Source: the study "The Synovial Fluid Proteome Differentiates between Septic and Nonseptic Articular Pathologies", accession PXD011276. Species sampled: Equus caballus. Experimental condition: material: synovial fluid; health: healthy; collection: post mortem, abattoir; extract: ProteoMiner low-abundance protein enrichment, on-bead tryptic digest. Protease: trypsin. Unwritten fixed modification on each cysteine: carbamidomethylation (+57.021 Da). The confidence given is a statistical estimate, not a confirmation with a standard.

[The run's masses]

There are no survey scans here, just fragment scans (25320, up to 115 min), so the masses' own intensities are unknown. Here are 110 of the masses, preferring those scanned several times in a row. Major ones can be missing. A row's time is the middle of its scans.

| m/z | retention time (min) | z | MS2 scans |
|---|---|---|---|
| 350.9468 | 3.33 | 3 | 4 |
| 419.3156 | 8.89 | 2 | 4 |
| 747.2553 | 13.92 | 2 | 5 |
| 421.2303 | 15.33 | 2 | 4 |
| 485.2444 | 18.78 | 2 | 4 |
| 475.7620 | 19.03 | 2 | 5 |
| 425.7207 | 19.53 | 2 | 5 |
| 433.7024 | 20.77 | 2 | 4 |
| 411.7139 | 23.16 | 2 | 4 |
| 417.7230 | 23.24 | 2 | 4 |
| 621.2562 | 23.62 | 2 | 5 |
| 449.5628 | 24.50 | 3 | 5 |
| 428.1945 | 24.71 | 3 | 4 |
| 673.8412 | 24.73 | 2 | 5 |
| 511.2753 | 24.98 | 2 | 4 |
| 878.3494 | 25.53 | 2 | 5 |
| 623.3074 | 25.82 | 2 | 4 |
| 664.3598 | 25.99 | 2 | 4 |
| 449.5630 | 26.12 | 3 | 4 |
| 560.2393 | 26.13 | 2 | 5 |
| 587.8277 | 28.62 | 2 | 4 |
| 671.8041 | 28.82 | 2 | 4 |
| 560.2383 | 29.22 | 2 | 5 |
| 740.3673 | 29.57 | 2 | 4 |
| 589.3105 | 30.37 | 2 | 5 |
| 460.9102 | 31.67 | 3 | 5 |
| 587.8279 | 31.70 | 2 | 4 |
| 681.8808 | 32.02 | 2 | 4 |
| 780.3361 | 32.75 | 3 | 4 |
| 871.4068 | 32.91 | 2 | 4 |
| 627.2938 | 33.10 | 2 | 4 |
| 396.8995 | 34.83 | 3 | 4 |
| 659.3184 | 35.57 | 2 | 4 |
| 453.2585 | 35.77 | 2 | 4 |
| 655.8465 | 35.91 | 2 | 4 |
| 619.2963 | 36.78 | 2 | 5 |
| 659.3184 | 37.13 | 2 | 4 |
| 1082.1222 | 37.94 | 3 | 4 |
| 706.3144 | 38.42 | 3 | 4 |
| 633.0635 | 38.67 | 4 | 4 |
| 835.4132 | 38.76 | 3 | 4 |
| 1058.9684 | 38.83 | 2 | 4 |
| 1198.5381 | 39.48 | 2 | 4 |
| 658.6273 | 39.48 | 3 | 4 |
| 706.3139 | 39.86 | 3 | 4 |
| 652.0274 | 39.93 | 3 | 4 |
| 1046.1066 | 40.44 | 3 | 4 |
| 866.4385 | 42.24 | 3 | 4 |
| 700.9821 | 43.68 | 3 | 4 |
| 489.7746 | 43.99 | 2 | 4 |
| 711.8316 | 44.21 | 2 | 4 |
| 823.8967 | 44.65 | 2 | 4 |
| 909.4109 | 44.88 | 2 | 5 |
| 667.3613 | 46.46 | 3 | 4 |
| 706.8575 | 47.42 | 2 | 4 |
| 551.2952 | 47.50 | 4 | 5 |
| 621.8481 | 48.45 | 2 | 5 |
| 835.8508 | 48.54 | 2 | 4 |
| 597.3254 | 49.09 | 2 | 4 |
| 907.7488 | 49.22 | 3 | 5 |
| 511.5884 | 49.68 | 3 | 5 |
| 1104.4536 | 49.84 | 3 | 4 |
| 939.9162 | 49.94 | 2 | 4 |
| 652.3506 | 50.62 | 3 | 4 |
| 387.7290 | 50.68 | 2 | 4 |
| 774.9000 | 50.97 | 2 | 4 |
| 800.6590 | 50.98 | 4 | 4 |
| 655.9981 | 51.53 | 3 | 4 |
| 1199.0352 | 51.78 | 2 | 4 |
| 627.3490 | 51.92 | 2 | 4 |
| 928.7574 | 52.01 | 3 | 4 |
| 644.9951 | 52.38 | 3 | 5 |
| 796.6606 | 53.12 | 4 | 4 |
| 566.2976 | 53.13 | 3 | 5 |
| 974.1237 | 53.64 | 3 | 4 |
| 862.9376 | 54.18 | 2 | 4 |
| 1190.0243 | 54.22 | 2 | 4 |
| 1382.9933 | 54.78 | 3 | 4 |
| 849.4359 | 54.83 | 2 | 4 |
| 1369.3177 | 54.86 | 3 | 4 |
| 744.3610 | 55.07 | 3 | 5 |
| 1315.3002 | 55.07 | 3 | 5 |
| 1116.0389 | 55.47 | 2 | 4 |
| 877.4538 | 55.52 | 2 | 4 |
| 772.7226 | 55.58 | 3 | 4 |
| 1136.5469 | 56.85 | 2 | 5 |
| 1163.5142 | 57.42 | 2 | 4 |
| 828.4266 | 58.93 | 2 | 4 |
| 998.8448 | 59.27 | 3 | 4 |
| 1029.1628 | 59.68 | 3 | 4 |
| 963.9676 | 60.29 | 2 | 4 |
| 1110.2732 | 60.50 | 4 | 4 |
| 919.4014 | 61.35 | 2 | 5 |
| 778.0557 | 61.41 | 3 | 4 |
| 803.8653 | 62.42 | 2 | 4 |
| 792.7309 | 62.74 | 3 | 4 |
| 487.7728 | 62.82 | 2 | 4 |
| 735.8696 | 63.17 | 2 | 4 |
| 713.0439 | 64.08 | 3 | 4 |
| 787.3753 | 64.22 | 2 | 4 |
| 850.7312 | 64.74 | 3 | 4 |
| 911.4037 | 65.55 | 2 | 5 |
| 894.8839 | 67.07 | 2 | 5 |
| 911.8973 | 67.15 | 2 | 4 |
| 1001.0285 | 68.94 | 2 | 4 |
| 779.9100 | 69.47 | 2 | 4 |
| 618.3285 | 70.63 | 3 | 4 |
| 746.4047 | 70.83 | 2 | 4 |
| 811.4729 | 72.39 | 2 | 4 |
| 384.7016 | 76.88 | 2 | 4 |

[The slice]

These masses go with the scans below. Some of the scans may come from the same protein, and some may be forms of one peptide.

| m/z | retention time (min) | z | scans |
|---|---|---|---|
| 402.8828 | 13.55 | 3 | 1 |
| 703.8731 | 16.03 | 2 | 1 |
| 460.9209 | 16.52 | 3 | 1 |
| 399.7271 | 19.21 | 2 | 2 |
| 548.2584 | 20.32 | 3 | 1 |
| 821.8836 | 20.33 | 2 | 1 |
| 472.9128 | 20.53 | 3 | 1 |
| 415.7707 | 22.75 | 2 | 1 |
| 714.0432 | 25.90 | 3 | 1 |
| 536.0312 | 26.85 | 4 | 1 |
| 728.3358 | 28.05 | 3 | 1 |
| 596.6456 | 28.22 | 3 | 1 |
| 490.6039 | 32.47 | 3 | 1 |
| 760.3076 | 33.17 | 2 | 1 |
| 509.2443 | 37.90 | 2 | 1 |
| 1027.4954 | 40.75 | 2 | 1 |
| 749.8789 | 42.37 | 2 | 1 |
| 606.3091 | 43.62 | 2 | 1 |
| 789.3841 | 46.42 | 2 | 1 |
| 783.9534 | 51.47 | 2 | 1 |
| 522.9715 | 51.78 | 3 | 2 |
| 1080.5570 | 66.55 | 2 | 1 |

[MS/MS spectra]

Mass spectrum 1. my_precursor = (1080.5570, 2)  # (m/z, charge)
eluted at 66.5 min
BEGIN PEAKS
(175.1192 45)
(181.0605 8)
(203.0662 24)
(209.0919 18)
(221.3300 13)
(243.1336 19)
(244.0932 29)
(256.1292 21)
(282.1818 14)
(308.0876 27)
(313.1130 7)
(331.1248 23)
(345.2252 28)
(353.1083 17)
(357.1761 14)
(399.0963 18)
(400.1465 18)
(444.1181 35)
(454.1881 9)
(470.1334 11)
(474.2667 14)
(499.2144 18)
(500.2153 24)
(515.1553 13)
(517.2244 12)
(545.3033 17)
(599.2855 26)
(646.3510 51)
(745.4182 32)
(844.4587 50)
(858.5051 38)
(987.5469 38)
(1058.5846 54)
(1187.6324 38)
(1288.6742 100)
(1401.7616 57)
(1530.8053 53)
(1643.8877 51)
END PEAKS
Assigned peaks: y1 at 175.12; internal DS at 203.07; internal LE at 243.13; b3 at 244.09; b4-18 at 313.11; b4 at 331.12; y3 at 345.23; b5-18 at 400.15; y4 at 474.27; b6-18 at 499.21; b6 at 517.22; y5 at 545.30; y6 at 646.35; y7 at 745.42; y8 at 858.51; y9 at 987.55; y10 at 1058.58; y11 at 1187.63; y12 at 1288.67; y13 at 1401.76; y14 at 1530.81; y15 at 1643.89
Sequences that fit: {"GADSSVLELTEAELVTAEAVR": 0.99}

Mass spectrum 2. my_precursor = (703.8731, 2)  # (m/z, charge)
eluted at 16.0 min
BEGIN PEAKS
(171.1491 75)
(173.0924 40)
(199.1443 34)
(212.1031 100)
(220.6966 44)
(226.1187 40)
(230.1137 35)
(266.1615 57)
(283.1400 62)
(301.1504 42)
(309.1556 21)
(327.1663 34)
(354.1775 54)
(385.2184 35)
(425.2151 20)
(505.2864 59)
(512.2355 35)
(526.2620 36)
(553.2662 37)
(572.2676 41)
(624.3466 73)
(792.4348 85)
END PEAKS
Assigned peaks: internal AT at 173.09; b3-18 at 212.10; b3 at 230.11; internal HK at 266.16; b4-18 at 283.14; b4 at 301.15; b5-18 at 354.18; y3 at 385.22; b6-18 at 425.22; internal PAAHK at 505.29; b7-18 at 526.26; y6 at 624.35; y8 at 792.43
Sequences that fit: {"GATAAATAPAPAAHKT": 0.90}

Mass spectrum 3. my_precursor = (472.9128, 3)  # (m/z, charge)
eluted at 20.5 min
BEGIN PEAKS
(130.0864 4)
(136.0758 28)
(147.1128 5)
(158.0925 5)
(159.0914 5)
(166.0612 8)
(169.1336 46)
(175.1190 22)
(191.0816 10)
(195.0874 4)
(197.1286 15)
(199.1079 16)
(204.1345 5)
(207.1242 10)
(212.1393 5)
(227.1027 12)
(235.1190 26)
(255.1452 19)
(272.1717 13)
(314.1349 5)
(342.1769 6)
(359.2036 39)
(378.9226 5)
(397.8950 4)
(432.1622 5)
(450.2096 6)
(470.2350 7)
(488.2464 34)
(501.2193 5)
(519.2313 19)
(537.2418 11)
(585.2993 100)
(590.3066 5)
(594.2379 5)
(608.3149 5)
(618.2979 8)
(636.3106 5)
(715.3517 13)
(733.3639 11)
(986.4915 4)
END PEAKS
Assigned peaks: y1-17 at 158.09; a2 at 169.13; y1 at 175.12; internal HG at 195.09; b2 at 197.13; internal PE-28 at 199.11; internal PH-28 at 207.12; internal PE at 227.10; internal PH at 235.12; y2-17 at 255.15; y2 at 272.17; internal PES at 314.13; y3-17 at 342.18; y3 at 359.20; internal PHGTG at 450.21; y4-18 at 470.24; y4 at 488.25; internal PHGTGS at 537.24; y5 at 585.30; b8-18 at 715.35; b8 at 733.36; y10 at 986.49
Sequences that fit: {"PVPHGTGSVPESPR": 0.99}

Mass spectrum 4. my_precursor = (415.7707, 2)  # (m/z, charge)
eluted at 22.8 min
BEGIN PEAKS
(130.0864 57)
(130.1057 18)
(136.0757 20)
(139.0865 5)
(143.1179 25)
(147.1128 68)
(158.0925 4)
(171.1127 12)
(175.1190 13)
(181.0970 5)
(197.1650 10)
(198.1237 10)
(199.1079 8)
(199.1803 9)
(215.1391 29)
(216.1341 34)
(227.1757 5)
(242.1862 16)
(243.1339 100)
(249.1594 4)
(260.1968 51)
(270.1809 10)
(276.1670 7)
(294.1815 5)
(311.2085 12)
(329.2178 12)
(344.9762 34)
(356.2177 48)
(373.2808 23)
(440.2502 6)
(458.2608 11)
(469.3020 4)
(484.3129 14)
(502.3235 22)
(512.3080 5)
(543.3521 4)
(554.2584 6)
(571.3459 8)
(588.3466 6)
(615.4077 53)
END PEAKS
Assigned peaks: y1-17 at 130.09; y1 at 147.11; b2-18 at 198.12; b2-17 at 199.11; internal IL-28 at 199.18; internal IE-28 at 215.14; b2 at 216.13; internal IL at 227.18; y2-18 at 242.19; internal IE at 243.13; y2 at 260.20; b3-18 at 311.21; b3 at 329.22; internal IEI at 356.22; y3 at 373.28; b4-18 at 440.25; b4 at 458.26; internal IEIL at 469.30; y4-18 at 484.31; y4 at 502.32; a5 at 543.35; b5 at 571.35; y5 at 615.41
Sequences that fit: {"SKIEILK": 0.98}

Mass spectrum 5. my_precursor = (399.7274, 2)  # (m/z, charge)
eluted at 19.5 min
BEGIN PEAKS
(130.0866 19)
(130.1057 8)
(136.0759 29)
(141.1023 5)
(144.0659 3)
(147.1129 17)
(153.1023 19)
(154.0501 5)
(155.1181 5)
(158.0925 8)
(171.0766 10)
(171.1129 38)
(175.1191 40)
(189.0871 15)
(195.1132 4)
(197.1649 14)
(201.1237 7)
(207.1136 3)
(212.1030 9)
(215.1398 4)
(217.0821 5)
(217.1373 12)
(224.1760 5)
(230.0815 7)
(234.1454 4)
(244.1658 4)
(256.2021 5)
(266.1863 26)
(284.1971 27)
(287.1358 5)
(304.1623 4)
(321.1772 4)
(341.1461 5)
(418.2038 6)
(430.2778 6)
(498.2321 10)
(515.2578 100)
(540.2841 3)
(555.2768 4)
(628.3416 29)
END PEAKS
Assigned peaks: b2-18 at 153.10; y1-17 at 158.09; b2 at 171.11; y1 at 175.12; internal PN at 212.10; a3 at 256.20; b3-18 at 266.19; b3 at 284.20; y2-17 at 287.14; y2 at 304.16; internal PNE at 341.15; y3 at 418.20; y4-17 at 498.23; y4 at 515.26; y5 at 628.34
Sequences that fit: {"AVLPNER": 0.98}

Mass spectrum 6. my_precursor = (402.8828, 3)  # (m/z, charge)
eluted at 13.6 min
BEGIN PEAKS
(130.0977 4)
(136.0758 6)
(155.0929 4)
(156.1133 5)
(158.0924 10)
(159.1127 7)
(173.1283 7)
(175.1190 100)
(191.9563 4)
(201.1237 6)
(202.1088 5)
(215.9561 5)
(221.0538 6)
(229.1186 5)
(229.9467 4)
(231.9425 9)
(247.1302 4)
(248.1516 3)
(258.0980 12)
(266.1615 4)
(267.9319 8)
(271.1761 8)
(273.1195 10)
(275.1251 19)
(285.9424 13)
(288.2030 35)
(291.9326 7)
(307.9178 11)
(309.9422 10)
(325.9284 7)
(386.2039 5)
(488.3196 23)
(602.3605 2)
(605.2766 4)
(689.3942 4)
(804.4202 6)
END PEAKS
Assigned peaks: y1-17 at 158.09; internal SL-28 at 173.13; y1 at 175.12; internal SL at 201.12; a2 at 247.13; internal HK at 266.16; y2-17 at 271.18; b2 at 275.13; y2 at 288.20; y4 at 488.32; y5 at 602.36; b5 at 605.28; y6 at 689.39; y7 at 804.42
Sequences that fit: {"HHKDSNSLIR": 0.99}

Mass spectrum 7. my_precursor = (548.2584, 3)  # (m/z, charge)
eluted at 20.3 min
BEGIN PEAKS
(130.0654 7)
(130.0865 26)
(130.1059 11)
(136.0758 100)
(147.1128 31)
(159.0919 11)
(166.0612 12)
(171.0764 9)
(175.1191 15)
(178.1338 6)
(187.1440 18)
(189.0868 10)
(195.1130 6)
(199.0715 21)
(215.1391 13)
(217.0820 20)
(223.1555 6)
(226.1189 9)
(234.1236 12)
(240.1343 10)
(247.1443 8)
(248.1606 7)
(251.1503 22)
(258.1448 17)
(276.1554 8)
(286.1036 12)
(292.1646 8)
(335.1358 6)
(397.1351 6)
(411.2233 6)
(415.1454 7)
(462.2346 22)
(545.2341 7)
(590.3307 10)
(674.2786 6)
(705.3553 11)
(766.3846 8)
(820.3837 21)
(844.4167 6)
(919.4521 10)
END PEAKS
Assigned peaks: y1-17 at 130.09; immonium Y at 136.08; y1 at 147.11; immonium W at 159.09; internal ES-28 at 189.09; internal ES-18 at 199.07; internal ES at 217.08; y2-18 at 258.14; y2 at 276.16; b2 at 292.16; y3 at 462.23; internal DDKW at 545.23; y4 at 590.33; y5 at 705.36; y6 at 820.38; y7 at 919.45
Sequences that fit: {"YKESSEVDDKWEK": 0.99}

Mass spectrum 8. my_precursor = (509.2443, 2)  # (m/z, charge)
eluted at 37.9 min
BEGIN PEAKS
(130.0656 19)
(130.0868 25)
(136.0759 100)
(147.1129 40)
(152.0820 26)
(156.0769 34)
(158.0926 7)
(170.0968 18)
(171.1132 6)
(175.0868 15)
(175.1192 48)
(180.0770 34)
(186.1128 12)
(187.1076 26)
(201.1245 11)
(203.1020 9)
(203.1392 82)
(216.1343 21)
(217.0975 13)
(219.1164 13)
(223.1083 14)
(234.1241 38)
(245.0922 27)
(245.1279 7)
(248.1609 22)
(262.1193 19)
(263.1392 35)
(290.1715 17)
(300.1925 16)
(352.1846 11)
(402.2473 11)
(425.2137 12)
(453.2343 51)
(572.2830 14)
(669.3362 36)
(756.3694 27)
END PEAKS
Assigned peaks: immonium Y at 136.08; y1-17 at 158.09; y1 at 175.12; a2 at 234.12; b2-17 at 245.09; y2-17 at 245.13; b2 at 262.12; y3 at 425.21; y4 at 572.28; y5 at 669.34; y6 at 756.37
Sequences that fit: {"NFSPFYSR": 0.99}

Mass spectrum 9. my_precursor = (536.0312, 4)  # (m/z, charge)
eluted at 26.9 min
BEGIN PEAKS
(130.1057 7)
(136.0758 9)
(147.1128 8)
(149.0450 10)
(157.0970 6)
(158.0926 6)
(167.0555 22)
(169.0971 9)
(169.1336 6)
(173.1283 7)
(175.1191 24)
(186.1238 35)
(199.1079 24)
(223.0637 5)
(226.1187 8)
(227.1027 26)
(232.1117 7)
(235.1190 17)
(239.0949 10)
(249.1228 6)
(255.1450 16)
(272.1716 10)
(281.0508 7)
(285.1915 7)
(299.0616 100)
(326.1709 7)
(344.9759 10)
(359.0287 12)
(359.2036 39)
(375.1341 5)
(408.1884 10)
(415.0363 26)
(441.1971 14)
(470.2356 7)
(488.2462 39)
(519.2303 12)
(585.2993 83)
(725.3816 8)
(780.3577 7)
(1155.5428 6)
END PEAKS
Against scan 3, the neutral mass is about 724.38 Da heavier. The peaks in common include that scan's y1, y2, y3, y4 and y5.
Assigned peaks: b2 at 157.10; y1-17 at 158.09; y1 at 175.12; y2-17 at 255.15; y2 at 272.17; b3 at 285.19; internal PQ[+0.9840]V at 326.17; y3 at 359.20; internal PQ[+0.9840]VD at 441.20; y4-18 at 470.24; y4 at 488.25; y5 at 585.30; b7 at 725.38
Sequences that fit: {"VGKPQ[+0.9840]VDPVPHGTGSVPESPR": 0.80, "something else": 0.20}

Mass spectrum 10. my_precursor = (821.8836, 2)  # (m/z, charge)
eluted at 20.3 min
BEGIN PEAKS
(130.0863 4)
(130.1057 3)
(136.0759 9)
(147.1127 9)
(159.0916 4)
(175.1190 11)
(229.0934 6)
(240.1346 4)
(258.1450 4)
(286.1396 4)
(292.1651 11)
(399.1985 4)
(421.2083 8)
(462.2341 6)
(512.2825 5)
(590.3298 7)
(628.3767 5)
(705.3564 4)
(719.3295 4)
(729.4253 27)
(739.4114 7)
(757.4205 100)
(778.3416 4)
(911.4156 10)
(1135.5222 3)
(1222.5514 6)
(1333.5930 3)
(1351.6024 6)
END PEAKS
Same neutral mass as scan 7, at another charge and at about the same time. The peaks in common include that scan's b2, y1, y3, y4 and y5.
Assigned peaks: y1-17 at 130.09; immonium Y at 136.08; y1 at 147.11; immonium W at 159.09; y2-18 at 258.15; b2 at 292.17; b3 at 421.21; y3 at 462.23; y4 at 590.33; y5 at 705.36; y9 at 1135.52; y10 at 1222.55; y11-18 at 1333.59; y11 at 1351.60
Sequences that fit: {"YKESSEVDDKWEK": 0.99}

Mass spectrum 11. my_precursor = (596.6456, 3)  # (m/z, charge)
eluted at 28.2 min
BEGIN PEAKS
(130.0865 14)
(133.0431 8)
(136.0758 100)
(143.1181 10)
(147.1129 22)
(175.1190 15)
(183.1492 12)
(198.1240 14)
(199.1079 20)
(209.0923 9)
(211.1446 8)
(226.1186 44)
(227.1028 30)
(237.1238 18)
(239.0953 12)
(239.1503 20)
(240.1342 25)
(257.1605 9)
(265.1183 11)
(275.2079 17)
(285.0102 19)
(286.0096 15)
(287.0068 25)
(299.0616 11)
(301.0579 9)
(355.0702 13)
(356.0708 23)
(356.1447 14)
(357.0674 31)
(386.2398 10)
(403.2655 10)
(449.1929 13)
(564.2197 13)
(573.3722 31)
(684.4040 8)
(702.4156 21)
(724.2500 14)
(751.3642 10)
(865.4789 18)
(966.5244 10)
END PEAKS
Assigned peaks: y1-17 at 130.09; immonium Y at 136.08; y1 at 147.11; a2 at 183.15; b2 at 211.14; y2 at 275.21; internal PEE at 356.14; y3-17 at 386.24; y3 at 403.27; y5 at 573.37; y6-18 at 684.40; y6 at 702.42; b7 at 751.36; y7 at 865.48; y8 at 966.52
Sequences that fit: {"LPQPEEGATYEGIQKK": 0.85, "IPQPEEGATYEGIQKK": 0.15}
I/L variants: identical fragment masses.

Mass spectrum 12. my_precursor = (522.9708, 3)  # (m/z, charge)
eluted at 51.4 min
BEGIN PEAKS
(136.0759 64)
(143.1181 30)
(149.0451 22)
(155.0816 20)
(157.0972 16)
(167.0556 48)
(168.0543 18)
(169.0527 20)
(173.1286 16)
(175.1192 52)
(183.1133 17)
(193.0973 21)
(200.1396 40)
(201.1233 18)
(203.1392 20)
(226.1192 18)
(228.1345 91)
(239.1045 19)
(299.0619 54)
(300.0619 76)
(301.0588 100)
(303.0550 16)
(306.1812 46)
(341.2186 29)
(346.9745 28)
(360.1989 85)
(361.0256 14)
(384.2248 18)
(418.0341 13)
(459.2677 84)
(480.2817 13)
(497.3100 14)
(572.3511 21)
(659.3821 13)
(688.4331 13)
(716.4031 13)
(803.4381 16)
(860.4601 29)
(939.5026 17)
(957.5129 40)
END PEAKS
Assigned peaks: b2 at 157.10; y1 at 175.12; internal INI at 341.22; y3 at 360.20; b4 at 384.22; y4 at 459.27; b5-17 at 480.28; b5 at 497.31; y5 at 572.35; y6 at 659.38; y7 at 716.40; y8 at 803.44; y9 at 860.46; y10-18 at 939.50; y10 at 957.51
Sequences that fit: {"GVINILPGSGSLVGQR": 0.99}

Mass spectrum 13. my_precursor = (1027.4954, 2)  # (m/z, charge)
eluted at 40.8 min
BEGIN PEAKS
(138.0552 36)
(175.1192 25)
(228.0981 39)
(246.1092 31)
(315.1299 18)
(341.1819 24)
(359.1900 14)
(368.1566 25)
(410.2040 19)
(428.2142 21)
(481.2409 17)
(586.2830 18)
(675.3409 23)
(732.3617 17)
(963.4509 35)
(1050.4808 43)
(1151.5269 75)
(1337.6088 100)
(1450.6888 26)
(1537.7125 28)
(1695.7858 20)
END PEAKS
Assigned peaks: y1 at 175.12; b3-18 at 228.10; b3 at 246.11; b4-18 at 341.18; b4 at 359.19; b5-18 at 428.21; b7-18 at 586.28; y7 at 675.34; y8 at 732.36; y11 at 963.45; y12 at 1050.48; y13 at 1151.53; y14 at 1337.61; y15 at 1450.69; y16 at 1537.71; y18 at 1695.79
Sequences that fit: {"SGTLSASIWTSGSSGPGSASTR": 0.99}

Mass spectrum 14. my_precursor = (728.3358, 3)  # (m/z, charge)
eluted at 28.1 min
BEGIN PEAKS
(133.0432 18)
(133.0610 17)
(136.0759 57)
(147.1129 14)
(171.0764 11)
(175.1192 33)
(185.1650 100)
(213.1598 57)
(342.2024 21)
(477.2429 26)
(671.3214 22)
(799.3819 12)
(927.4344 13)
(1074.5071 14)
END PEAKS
Assigned peaks: immonium C(cam) at 133.04; immonium Y at 136.08; y1 at 175.12; a2 at 185.17; b2 at 213.16; b3 at 342.20; y5 at 477.24; y7 at 671.32; y8 at 799.38; y9 at 927.43; y10 at 1074.51
Sequences that fit: {"VIEAYCTSANFQQGHGSSAR": 0.90}

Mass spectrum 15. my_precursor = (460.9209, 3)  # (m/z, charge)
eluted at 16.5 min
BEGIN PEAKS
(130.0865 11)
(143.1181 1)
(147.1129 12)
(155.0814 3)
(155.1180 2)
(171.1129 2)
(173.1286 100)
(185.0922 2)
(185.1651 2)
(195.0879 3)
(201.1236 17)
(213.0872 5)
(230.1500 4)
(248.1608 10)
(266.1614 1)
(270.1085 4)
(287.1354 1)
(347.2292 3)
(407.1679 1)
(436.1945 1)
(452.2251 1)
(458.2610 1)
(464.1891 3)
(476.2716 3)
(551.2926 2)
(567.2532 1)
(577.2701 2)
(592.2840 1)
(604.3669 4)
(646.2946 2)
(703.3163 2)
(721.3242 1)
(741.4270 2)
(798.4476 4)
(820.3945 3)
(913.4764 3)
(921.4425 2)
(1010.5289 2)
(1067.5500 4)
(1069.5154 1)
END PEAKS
Assigned peaks: y1-17 at 130.09; internal IG-28 at 143.12; y1 at 147.11; internal GP at 155.08; internal IG at 171.11; a2 at 173.13; internal PD-28 at 185.09; internal GH at 195.09; b2 at 201.12; internal PD at 213.09; y2-18 at 230.15; y2 at 248.16; internal HK at 266.16; internal GPD at 270.11; y3 at 347.23; internal PDGH at 407.17; internal GHKE at 452.23; y4-18 at 458.26; y4 at 476.27; y5 at 604.37; y6 at 741.43; y7 at 798.45; y8 at 913.48; y9 at 1010.53; y10 at 1067.55
Sequences that fit: {"TVIGPDGHKEVTK": 0.99}

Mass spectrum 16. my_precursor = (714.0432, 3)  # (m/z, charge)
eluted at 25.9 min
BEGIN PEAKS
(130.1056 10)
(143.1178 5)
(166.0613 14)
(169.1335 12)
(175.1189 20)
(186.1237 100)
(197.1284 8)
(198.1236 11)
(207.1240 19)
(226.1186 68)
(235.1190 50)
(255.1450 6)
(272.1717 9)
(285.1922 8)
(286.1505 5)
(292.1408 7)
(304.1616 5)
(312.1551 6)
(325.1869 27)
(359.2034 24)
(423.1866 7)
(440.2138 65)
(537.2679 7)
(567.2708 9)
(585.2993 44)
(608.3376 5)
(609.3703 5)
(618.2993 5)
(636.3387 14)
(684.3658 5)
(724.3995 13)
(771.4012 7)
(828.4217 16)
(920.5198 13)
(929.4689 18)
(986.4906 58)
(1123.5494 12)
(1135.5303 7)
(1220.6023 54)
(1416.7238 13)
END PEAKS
Relative to scan 3, this peptide measures about 723.39 Da heavier. The peaks in common include scan 3's y1, y2, y3, y5 and y10. Moved by the same mass: scan 3's b2 to 920.52 (b9 here).
Assigned peaks: internal PV-28 at 169.13; y1 at 175.12; internal GK at 186.12; internal PV at 197.13; internal PQ-28 at 198.12; internal PH-28 at 207.12; internal PQ at 226.12; internal PH at 235.12; y2-17 at 255.15; y2 at 272.17; b3 at 285.19; internal PHG at 292.14; internal VDP at 312.16; internal PQV at 325.19; y3 at 359.20; internal PQVD at 440.21; internal PQVDP at 537.27; y5 at 585.30; b6 at 609.37; internal PQVDPV at 636.34; y6 at 684.37; b7 at 724.40; y7 at 771.40; y8 at 828.42; b9 at 920.52; y9 at 929.47; y10 at 986.49; y11 at 1123.55; y12 at 1220.60; y14 at 1416.72
Sequences that fit: {"VGKPQVDPVPHGTGSVPESPR": 0.99}

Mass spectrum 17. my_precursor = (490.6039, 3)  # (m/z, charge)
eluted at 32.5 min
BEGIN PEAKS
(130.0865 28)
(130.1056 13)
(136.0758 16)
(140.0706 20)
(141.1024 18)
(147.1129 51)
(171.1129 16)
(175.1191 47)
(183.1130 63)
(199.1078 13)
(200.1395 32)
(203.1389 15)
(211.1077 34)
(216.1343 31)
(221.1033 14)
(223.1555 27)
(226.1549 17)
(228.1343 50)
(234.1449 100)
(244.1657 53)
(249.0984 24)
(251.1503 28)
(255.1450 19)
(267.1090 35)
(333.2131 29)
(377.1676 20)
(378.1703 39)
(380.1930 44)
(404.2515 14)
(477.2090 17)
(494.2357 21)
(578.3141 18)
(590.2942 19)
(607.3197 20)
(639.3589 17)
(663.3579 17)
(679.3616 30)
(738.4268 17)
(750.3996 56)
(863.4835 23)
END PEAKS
Assigned peaks: y1-17 at 130.09; y1 at 147.11; internal AV at 171.11; a2 at 200.14; b2-17 at 211.11; y2-18 at 216.13; internal HI-28 at 223.16; b2 at 228.13; y2 at 234.14; internal EH-18 at 249.10; internal HI at 251.15; internal EH at 267.11; y3 at 333.21; internal LEH at 380.19; y4 at 404.25; internal NLEH at 494.24; y6 at 578.31; b5-17 at 590.29; b5 at 607.32; y7 at 679.36; y8 at 750.40; y9 at 863.48
Sequences that fit: {"LNLEHIATSSAVSK": 0.99}

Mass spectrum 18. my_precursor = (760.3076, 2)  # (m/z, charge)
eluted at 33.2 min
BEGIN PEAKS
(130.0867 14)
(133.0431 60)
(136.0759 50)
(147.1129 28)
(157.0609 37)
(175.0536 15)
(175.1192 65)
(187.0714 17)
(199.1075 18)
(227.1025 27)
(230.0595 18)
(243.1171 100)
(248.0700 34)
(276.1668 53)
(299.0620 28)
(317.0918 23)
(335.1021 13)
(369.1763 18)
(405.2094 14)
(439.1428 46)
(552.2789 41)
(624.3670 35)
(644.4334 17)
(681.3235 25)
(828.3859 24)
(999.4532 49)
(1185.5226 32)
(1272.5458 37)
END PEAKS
Assigned peaks: a1 at 133.04; y1 at 175.12; internal GE at 187.07; b2-18 at 230.06; b2 at 248.07; y2 at 276.17; b3-18 at 317.09; b3 at 335.10; y3 at 405.21; y4 at 552.28; y5 at 681.32; y6 at 828.39; y8 at 999.45; y10 at 1185.52; y11 at 1272.55
Sequences that fit: {"CSSGEGNFEFETR": 0.99}

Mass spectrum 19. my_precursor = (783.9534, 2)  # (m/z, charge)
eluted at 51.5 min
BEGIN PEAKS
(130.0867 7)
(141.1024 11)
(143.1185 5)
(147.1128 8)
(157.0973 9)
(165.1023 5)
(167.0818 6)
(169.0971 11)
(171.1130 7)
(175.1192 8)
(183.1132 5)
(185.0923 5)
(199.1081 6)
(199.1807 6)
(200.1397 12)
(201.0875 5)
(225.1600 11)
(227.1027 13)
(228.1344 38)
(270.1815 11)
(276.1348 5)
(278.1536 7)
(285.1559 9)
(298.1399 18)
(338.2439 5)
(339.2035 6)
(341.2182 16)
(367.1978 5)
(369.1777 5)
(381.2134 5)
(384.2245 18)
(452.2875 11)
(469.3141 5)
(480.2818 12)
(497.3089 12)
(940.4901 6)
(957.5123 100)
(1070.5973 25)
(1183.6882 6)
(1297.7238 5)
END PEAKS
Same neutral mass as scan 12, at another charge and at about the same time. The peaks in common include that scan's b2, b4, b5, y1 and y10.
Assigned peaks: b2 at 157.10; y1 at 175.12; internal IN-28 at 200.14; internal IN at 228.13; b3 at 270.18; internal VGQ at 285.16; internal INI at 341.22; b4-17 at 367.20; b4 at 384.22; a5 at 469.31; b5-17 at 480.28; b5 at 497.31; y10-17 at 940.49; y10 at 957.51; y11 at 1070.60; y12 at 1183.69; y13 at 1297.72
Sequences that fit: {"GVINILPGSGSLVGQR": 0.90}

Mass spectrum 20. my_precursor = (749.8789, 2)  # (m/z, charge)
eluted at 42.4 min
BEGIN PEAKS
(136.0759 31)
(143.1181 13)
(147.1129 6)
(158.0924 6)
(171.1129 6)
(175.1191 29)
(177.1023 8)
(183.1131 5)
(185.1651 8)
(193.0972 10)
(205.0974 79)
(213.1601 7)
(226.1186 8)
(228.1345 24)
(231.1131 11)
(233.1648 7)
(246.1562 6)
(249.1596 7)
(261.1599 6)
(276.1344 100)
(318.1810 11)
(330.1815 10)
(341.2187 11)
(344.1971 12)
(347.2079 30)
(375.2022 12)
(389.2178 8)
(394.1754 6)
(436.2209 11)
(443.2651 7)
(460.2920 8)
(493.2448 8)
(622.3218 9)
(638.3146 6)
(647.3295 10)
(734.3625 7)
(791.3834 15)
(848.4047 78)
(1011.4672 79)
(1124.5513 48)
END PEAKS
Assigned peaks: immonium Y at 136.08; internal AV-28 at 143.12; y1-17 at 158.09; internal AV at 171.11; y1 at 175.12; a2 at 177.10; internal VL-28 at 185.17; b2 at 205.10; internal VL at 213.16; internal GAV at 228.13; y2 at 246.16; b3 at 276.13; internal GAVL at 341.22; a4 at 347.21; b4 at 375.20; y6 at 647.33; y7 at 734.36; y8 at 791.38; y9 at 848.40; y10 at 1011.47; y11 at 1124.55
Sequences that fit: {"FGAVLYGGSGCALAR": 0.99}

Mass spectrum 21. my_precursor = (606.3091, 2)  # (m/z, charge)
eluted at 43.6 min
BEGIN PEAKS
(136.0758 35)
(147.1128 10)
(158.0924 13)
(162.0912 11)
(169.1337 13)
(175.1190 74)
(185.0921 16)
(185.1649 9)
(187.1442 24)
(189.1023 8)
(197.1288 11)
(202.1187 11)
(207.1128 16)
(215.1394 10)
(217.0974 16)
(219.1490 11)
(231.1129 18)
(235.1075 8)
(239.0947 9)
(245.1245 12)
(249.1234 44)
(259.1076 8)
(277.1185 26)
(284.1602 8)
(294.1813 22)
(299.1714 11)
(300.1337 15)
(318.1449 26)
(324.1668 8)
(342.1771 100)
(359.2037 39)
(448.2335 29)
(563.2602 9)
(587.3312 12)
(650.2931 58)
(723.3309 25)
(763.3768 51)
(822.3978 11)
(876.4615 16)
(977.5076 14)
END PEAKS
Assigned peaks: y1-17 at 158.09; y1 at 175.12; a2 at 207.11; b2-18 at 217.10; b2 at 235.11; b3-18 at 318.14; y3 at 448.23; y4 at 563.26; y5 at 650.29; y6 at 763.38; y7 at 876.46; y8 at 977.51
Sequences that fit: {"FSTLLSDCIR": 0.99}

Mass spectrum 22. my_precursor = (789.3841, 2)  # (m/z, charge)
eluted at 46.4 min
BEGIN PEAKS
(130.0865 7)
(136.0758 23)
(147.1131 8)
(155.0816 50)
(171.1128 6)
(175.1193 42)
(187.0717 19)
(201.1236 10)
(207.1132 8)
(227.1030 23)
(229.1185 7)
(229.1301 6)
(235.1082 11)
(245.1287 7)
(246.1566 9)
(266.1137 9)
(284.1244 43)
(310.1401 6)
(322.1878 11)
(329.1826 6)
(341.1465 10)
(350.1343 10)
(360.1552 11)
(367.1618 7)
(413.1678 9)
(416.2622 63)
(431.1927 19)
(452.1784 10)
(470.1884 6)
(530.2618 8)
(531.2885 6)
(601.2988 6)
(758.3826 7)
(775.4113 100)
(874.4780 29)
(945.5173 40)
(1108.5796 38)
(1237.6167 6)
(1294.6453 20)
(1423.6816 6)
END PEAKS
Assigned peaks: immonium Y at 136.08; b2 at 155.08; internal AV at 171.11; y1 at 175.12; internal EG at 187.07; internal YA-28 at 207.11; internal PE at 227.10; y2-17 at 229.13; internal YA at 235.11; internal PF at 245.13; y2 at 246.16; b3-18 at 266.11; b3 at 284.12; b4 at 341.15; internal GEY at 350.13; internal PFD at 360.16; internal PEGE at 413.17; y4 at 416.26; internal PFDA at 431.19; b5-18 at 452.18; b5 at 470.19; internal PFDAV at 530.26; y5 at 531.29; internal PFDAVA at 601.30; y7-17 at 758.38; y7 at 775.41; y8 at 874.48; y9 at 945.52; y10 at 1108.58; y11 at 1237.62; y12 at 1294.65; y13 at 1423.68
Sequences that fit: {"GPEGEYAVPFDAVAR": 0.99}

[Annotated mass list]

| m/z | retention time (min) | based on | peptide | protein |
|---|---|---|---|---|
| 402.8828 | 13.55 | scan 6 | HHKDSNSLIR | FGA |
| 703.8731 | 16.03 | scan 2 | GATAAATAPAPAAHKT | H1-10 |
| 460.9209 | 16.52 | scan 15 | TVIGPDGHKEVTK | FGA |
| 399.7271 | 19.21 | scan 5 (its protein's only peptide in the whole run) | AVLPNER | ANKDD1B (rests on one peptide) |
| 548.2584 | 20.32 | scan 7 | YKESSEVDDKWEK | VPS35 |
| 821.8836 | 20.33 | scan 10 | YKESSEVDDKWEK | VPS35 |
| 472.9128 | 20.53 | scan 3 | PVPHGTGSVPESPR | FGA |
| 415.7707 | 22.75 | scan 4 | SKIEILK | FGA |
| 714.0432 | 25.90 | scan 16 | VGKPQVDPVPHGTGSVPESPR | FGA |
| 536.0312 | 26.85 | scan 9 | VGKPQ[+0.9840]VDPVPHGTGSVPESPR (uncertain) | FGA, if the peptide is right |
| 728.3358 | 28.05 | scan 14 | VIEAYCTSANFQQGHGSSAR | ARHGEF6 |
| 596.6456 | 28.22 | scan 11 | LPQPEEGATYEGIQKK | ALDH1L1 |
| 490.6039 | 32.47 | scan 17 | LNLEHIATSSAVSK | VPS35 |
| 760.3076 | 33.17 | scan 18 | CSSGEGNFEFETR | DOK2 |
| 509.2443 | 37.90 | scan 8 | NFSPFYSR | NIBAN1 |
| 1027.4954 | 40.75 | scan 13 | SGTLSASIWTSGSSGPGSASTR | FGA |
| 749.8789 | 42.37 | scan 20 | FGAVLYGGSGCALAR | DOK2 |
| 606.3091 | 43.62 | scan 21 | FSTLLSDCIR | NIBAN1 |
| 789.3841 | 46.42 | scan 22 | GPEGEYAVPFDAVAR | DOK2 |
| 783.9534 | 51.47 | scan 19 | GVINILPGSGSLVGQR | ALDH1L1 |
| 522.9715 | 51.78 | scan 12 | GVINILPGSGSLVGQR | ALDH1L1 |
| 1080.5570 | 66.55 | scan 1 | GADSSVLELTEAELVTAEAVR | ALDH1L1 |

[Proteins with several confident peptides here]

- Scans 1, 11, 12 and 19: 3 peptides of 10-formyltetrahydrofolate dehydrogenase (ALDH1L1, H9H007). These scans cover residues 191-206, 320-340 and 633-648 of its 914 residues.
- Scans 3, 4, 6, 13, 15 and 16: 6 peptides of Fibrinogen alpha chain (FGA, A0A3Q2HTG2). These scans cover residues 95-104, 133-139, 264-284, 390-411 and 574-586 of its 733 residues. Scan 9 may belong here too.
- Scans 7, 10 and 17: 2 peptides of Vacuolar protein sorting-associated protein 35 (VPS35, F6RC09). These scans cover residues 383-396 and 543-555 of its 796 residues.
- Scans 8 and 21: 2 peptides of Niban apoptosis regulator 1 (NIBAN1, A0A9L0THA7). These scans cover residues 27-34 and 187-196 of its 937 residues.
- Scans 18, 20 and 22: 3 peptides of Docking protein 2 (DOK2, A0A3Q2HXA5). These scans cover residues 58-72, 249-261 and 326-340 of its 444 residues.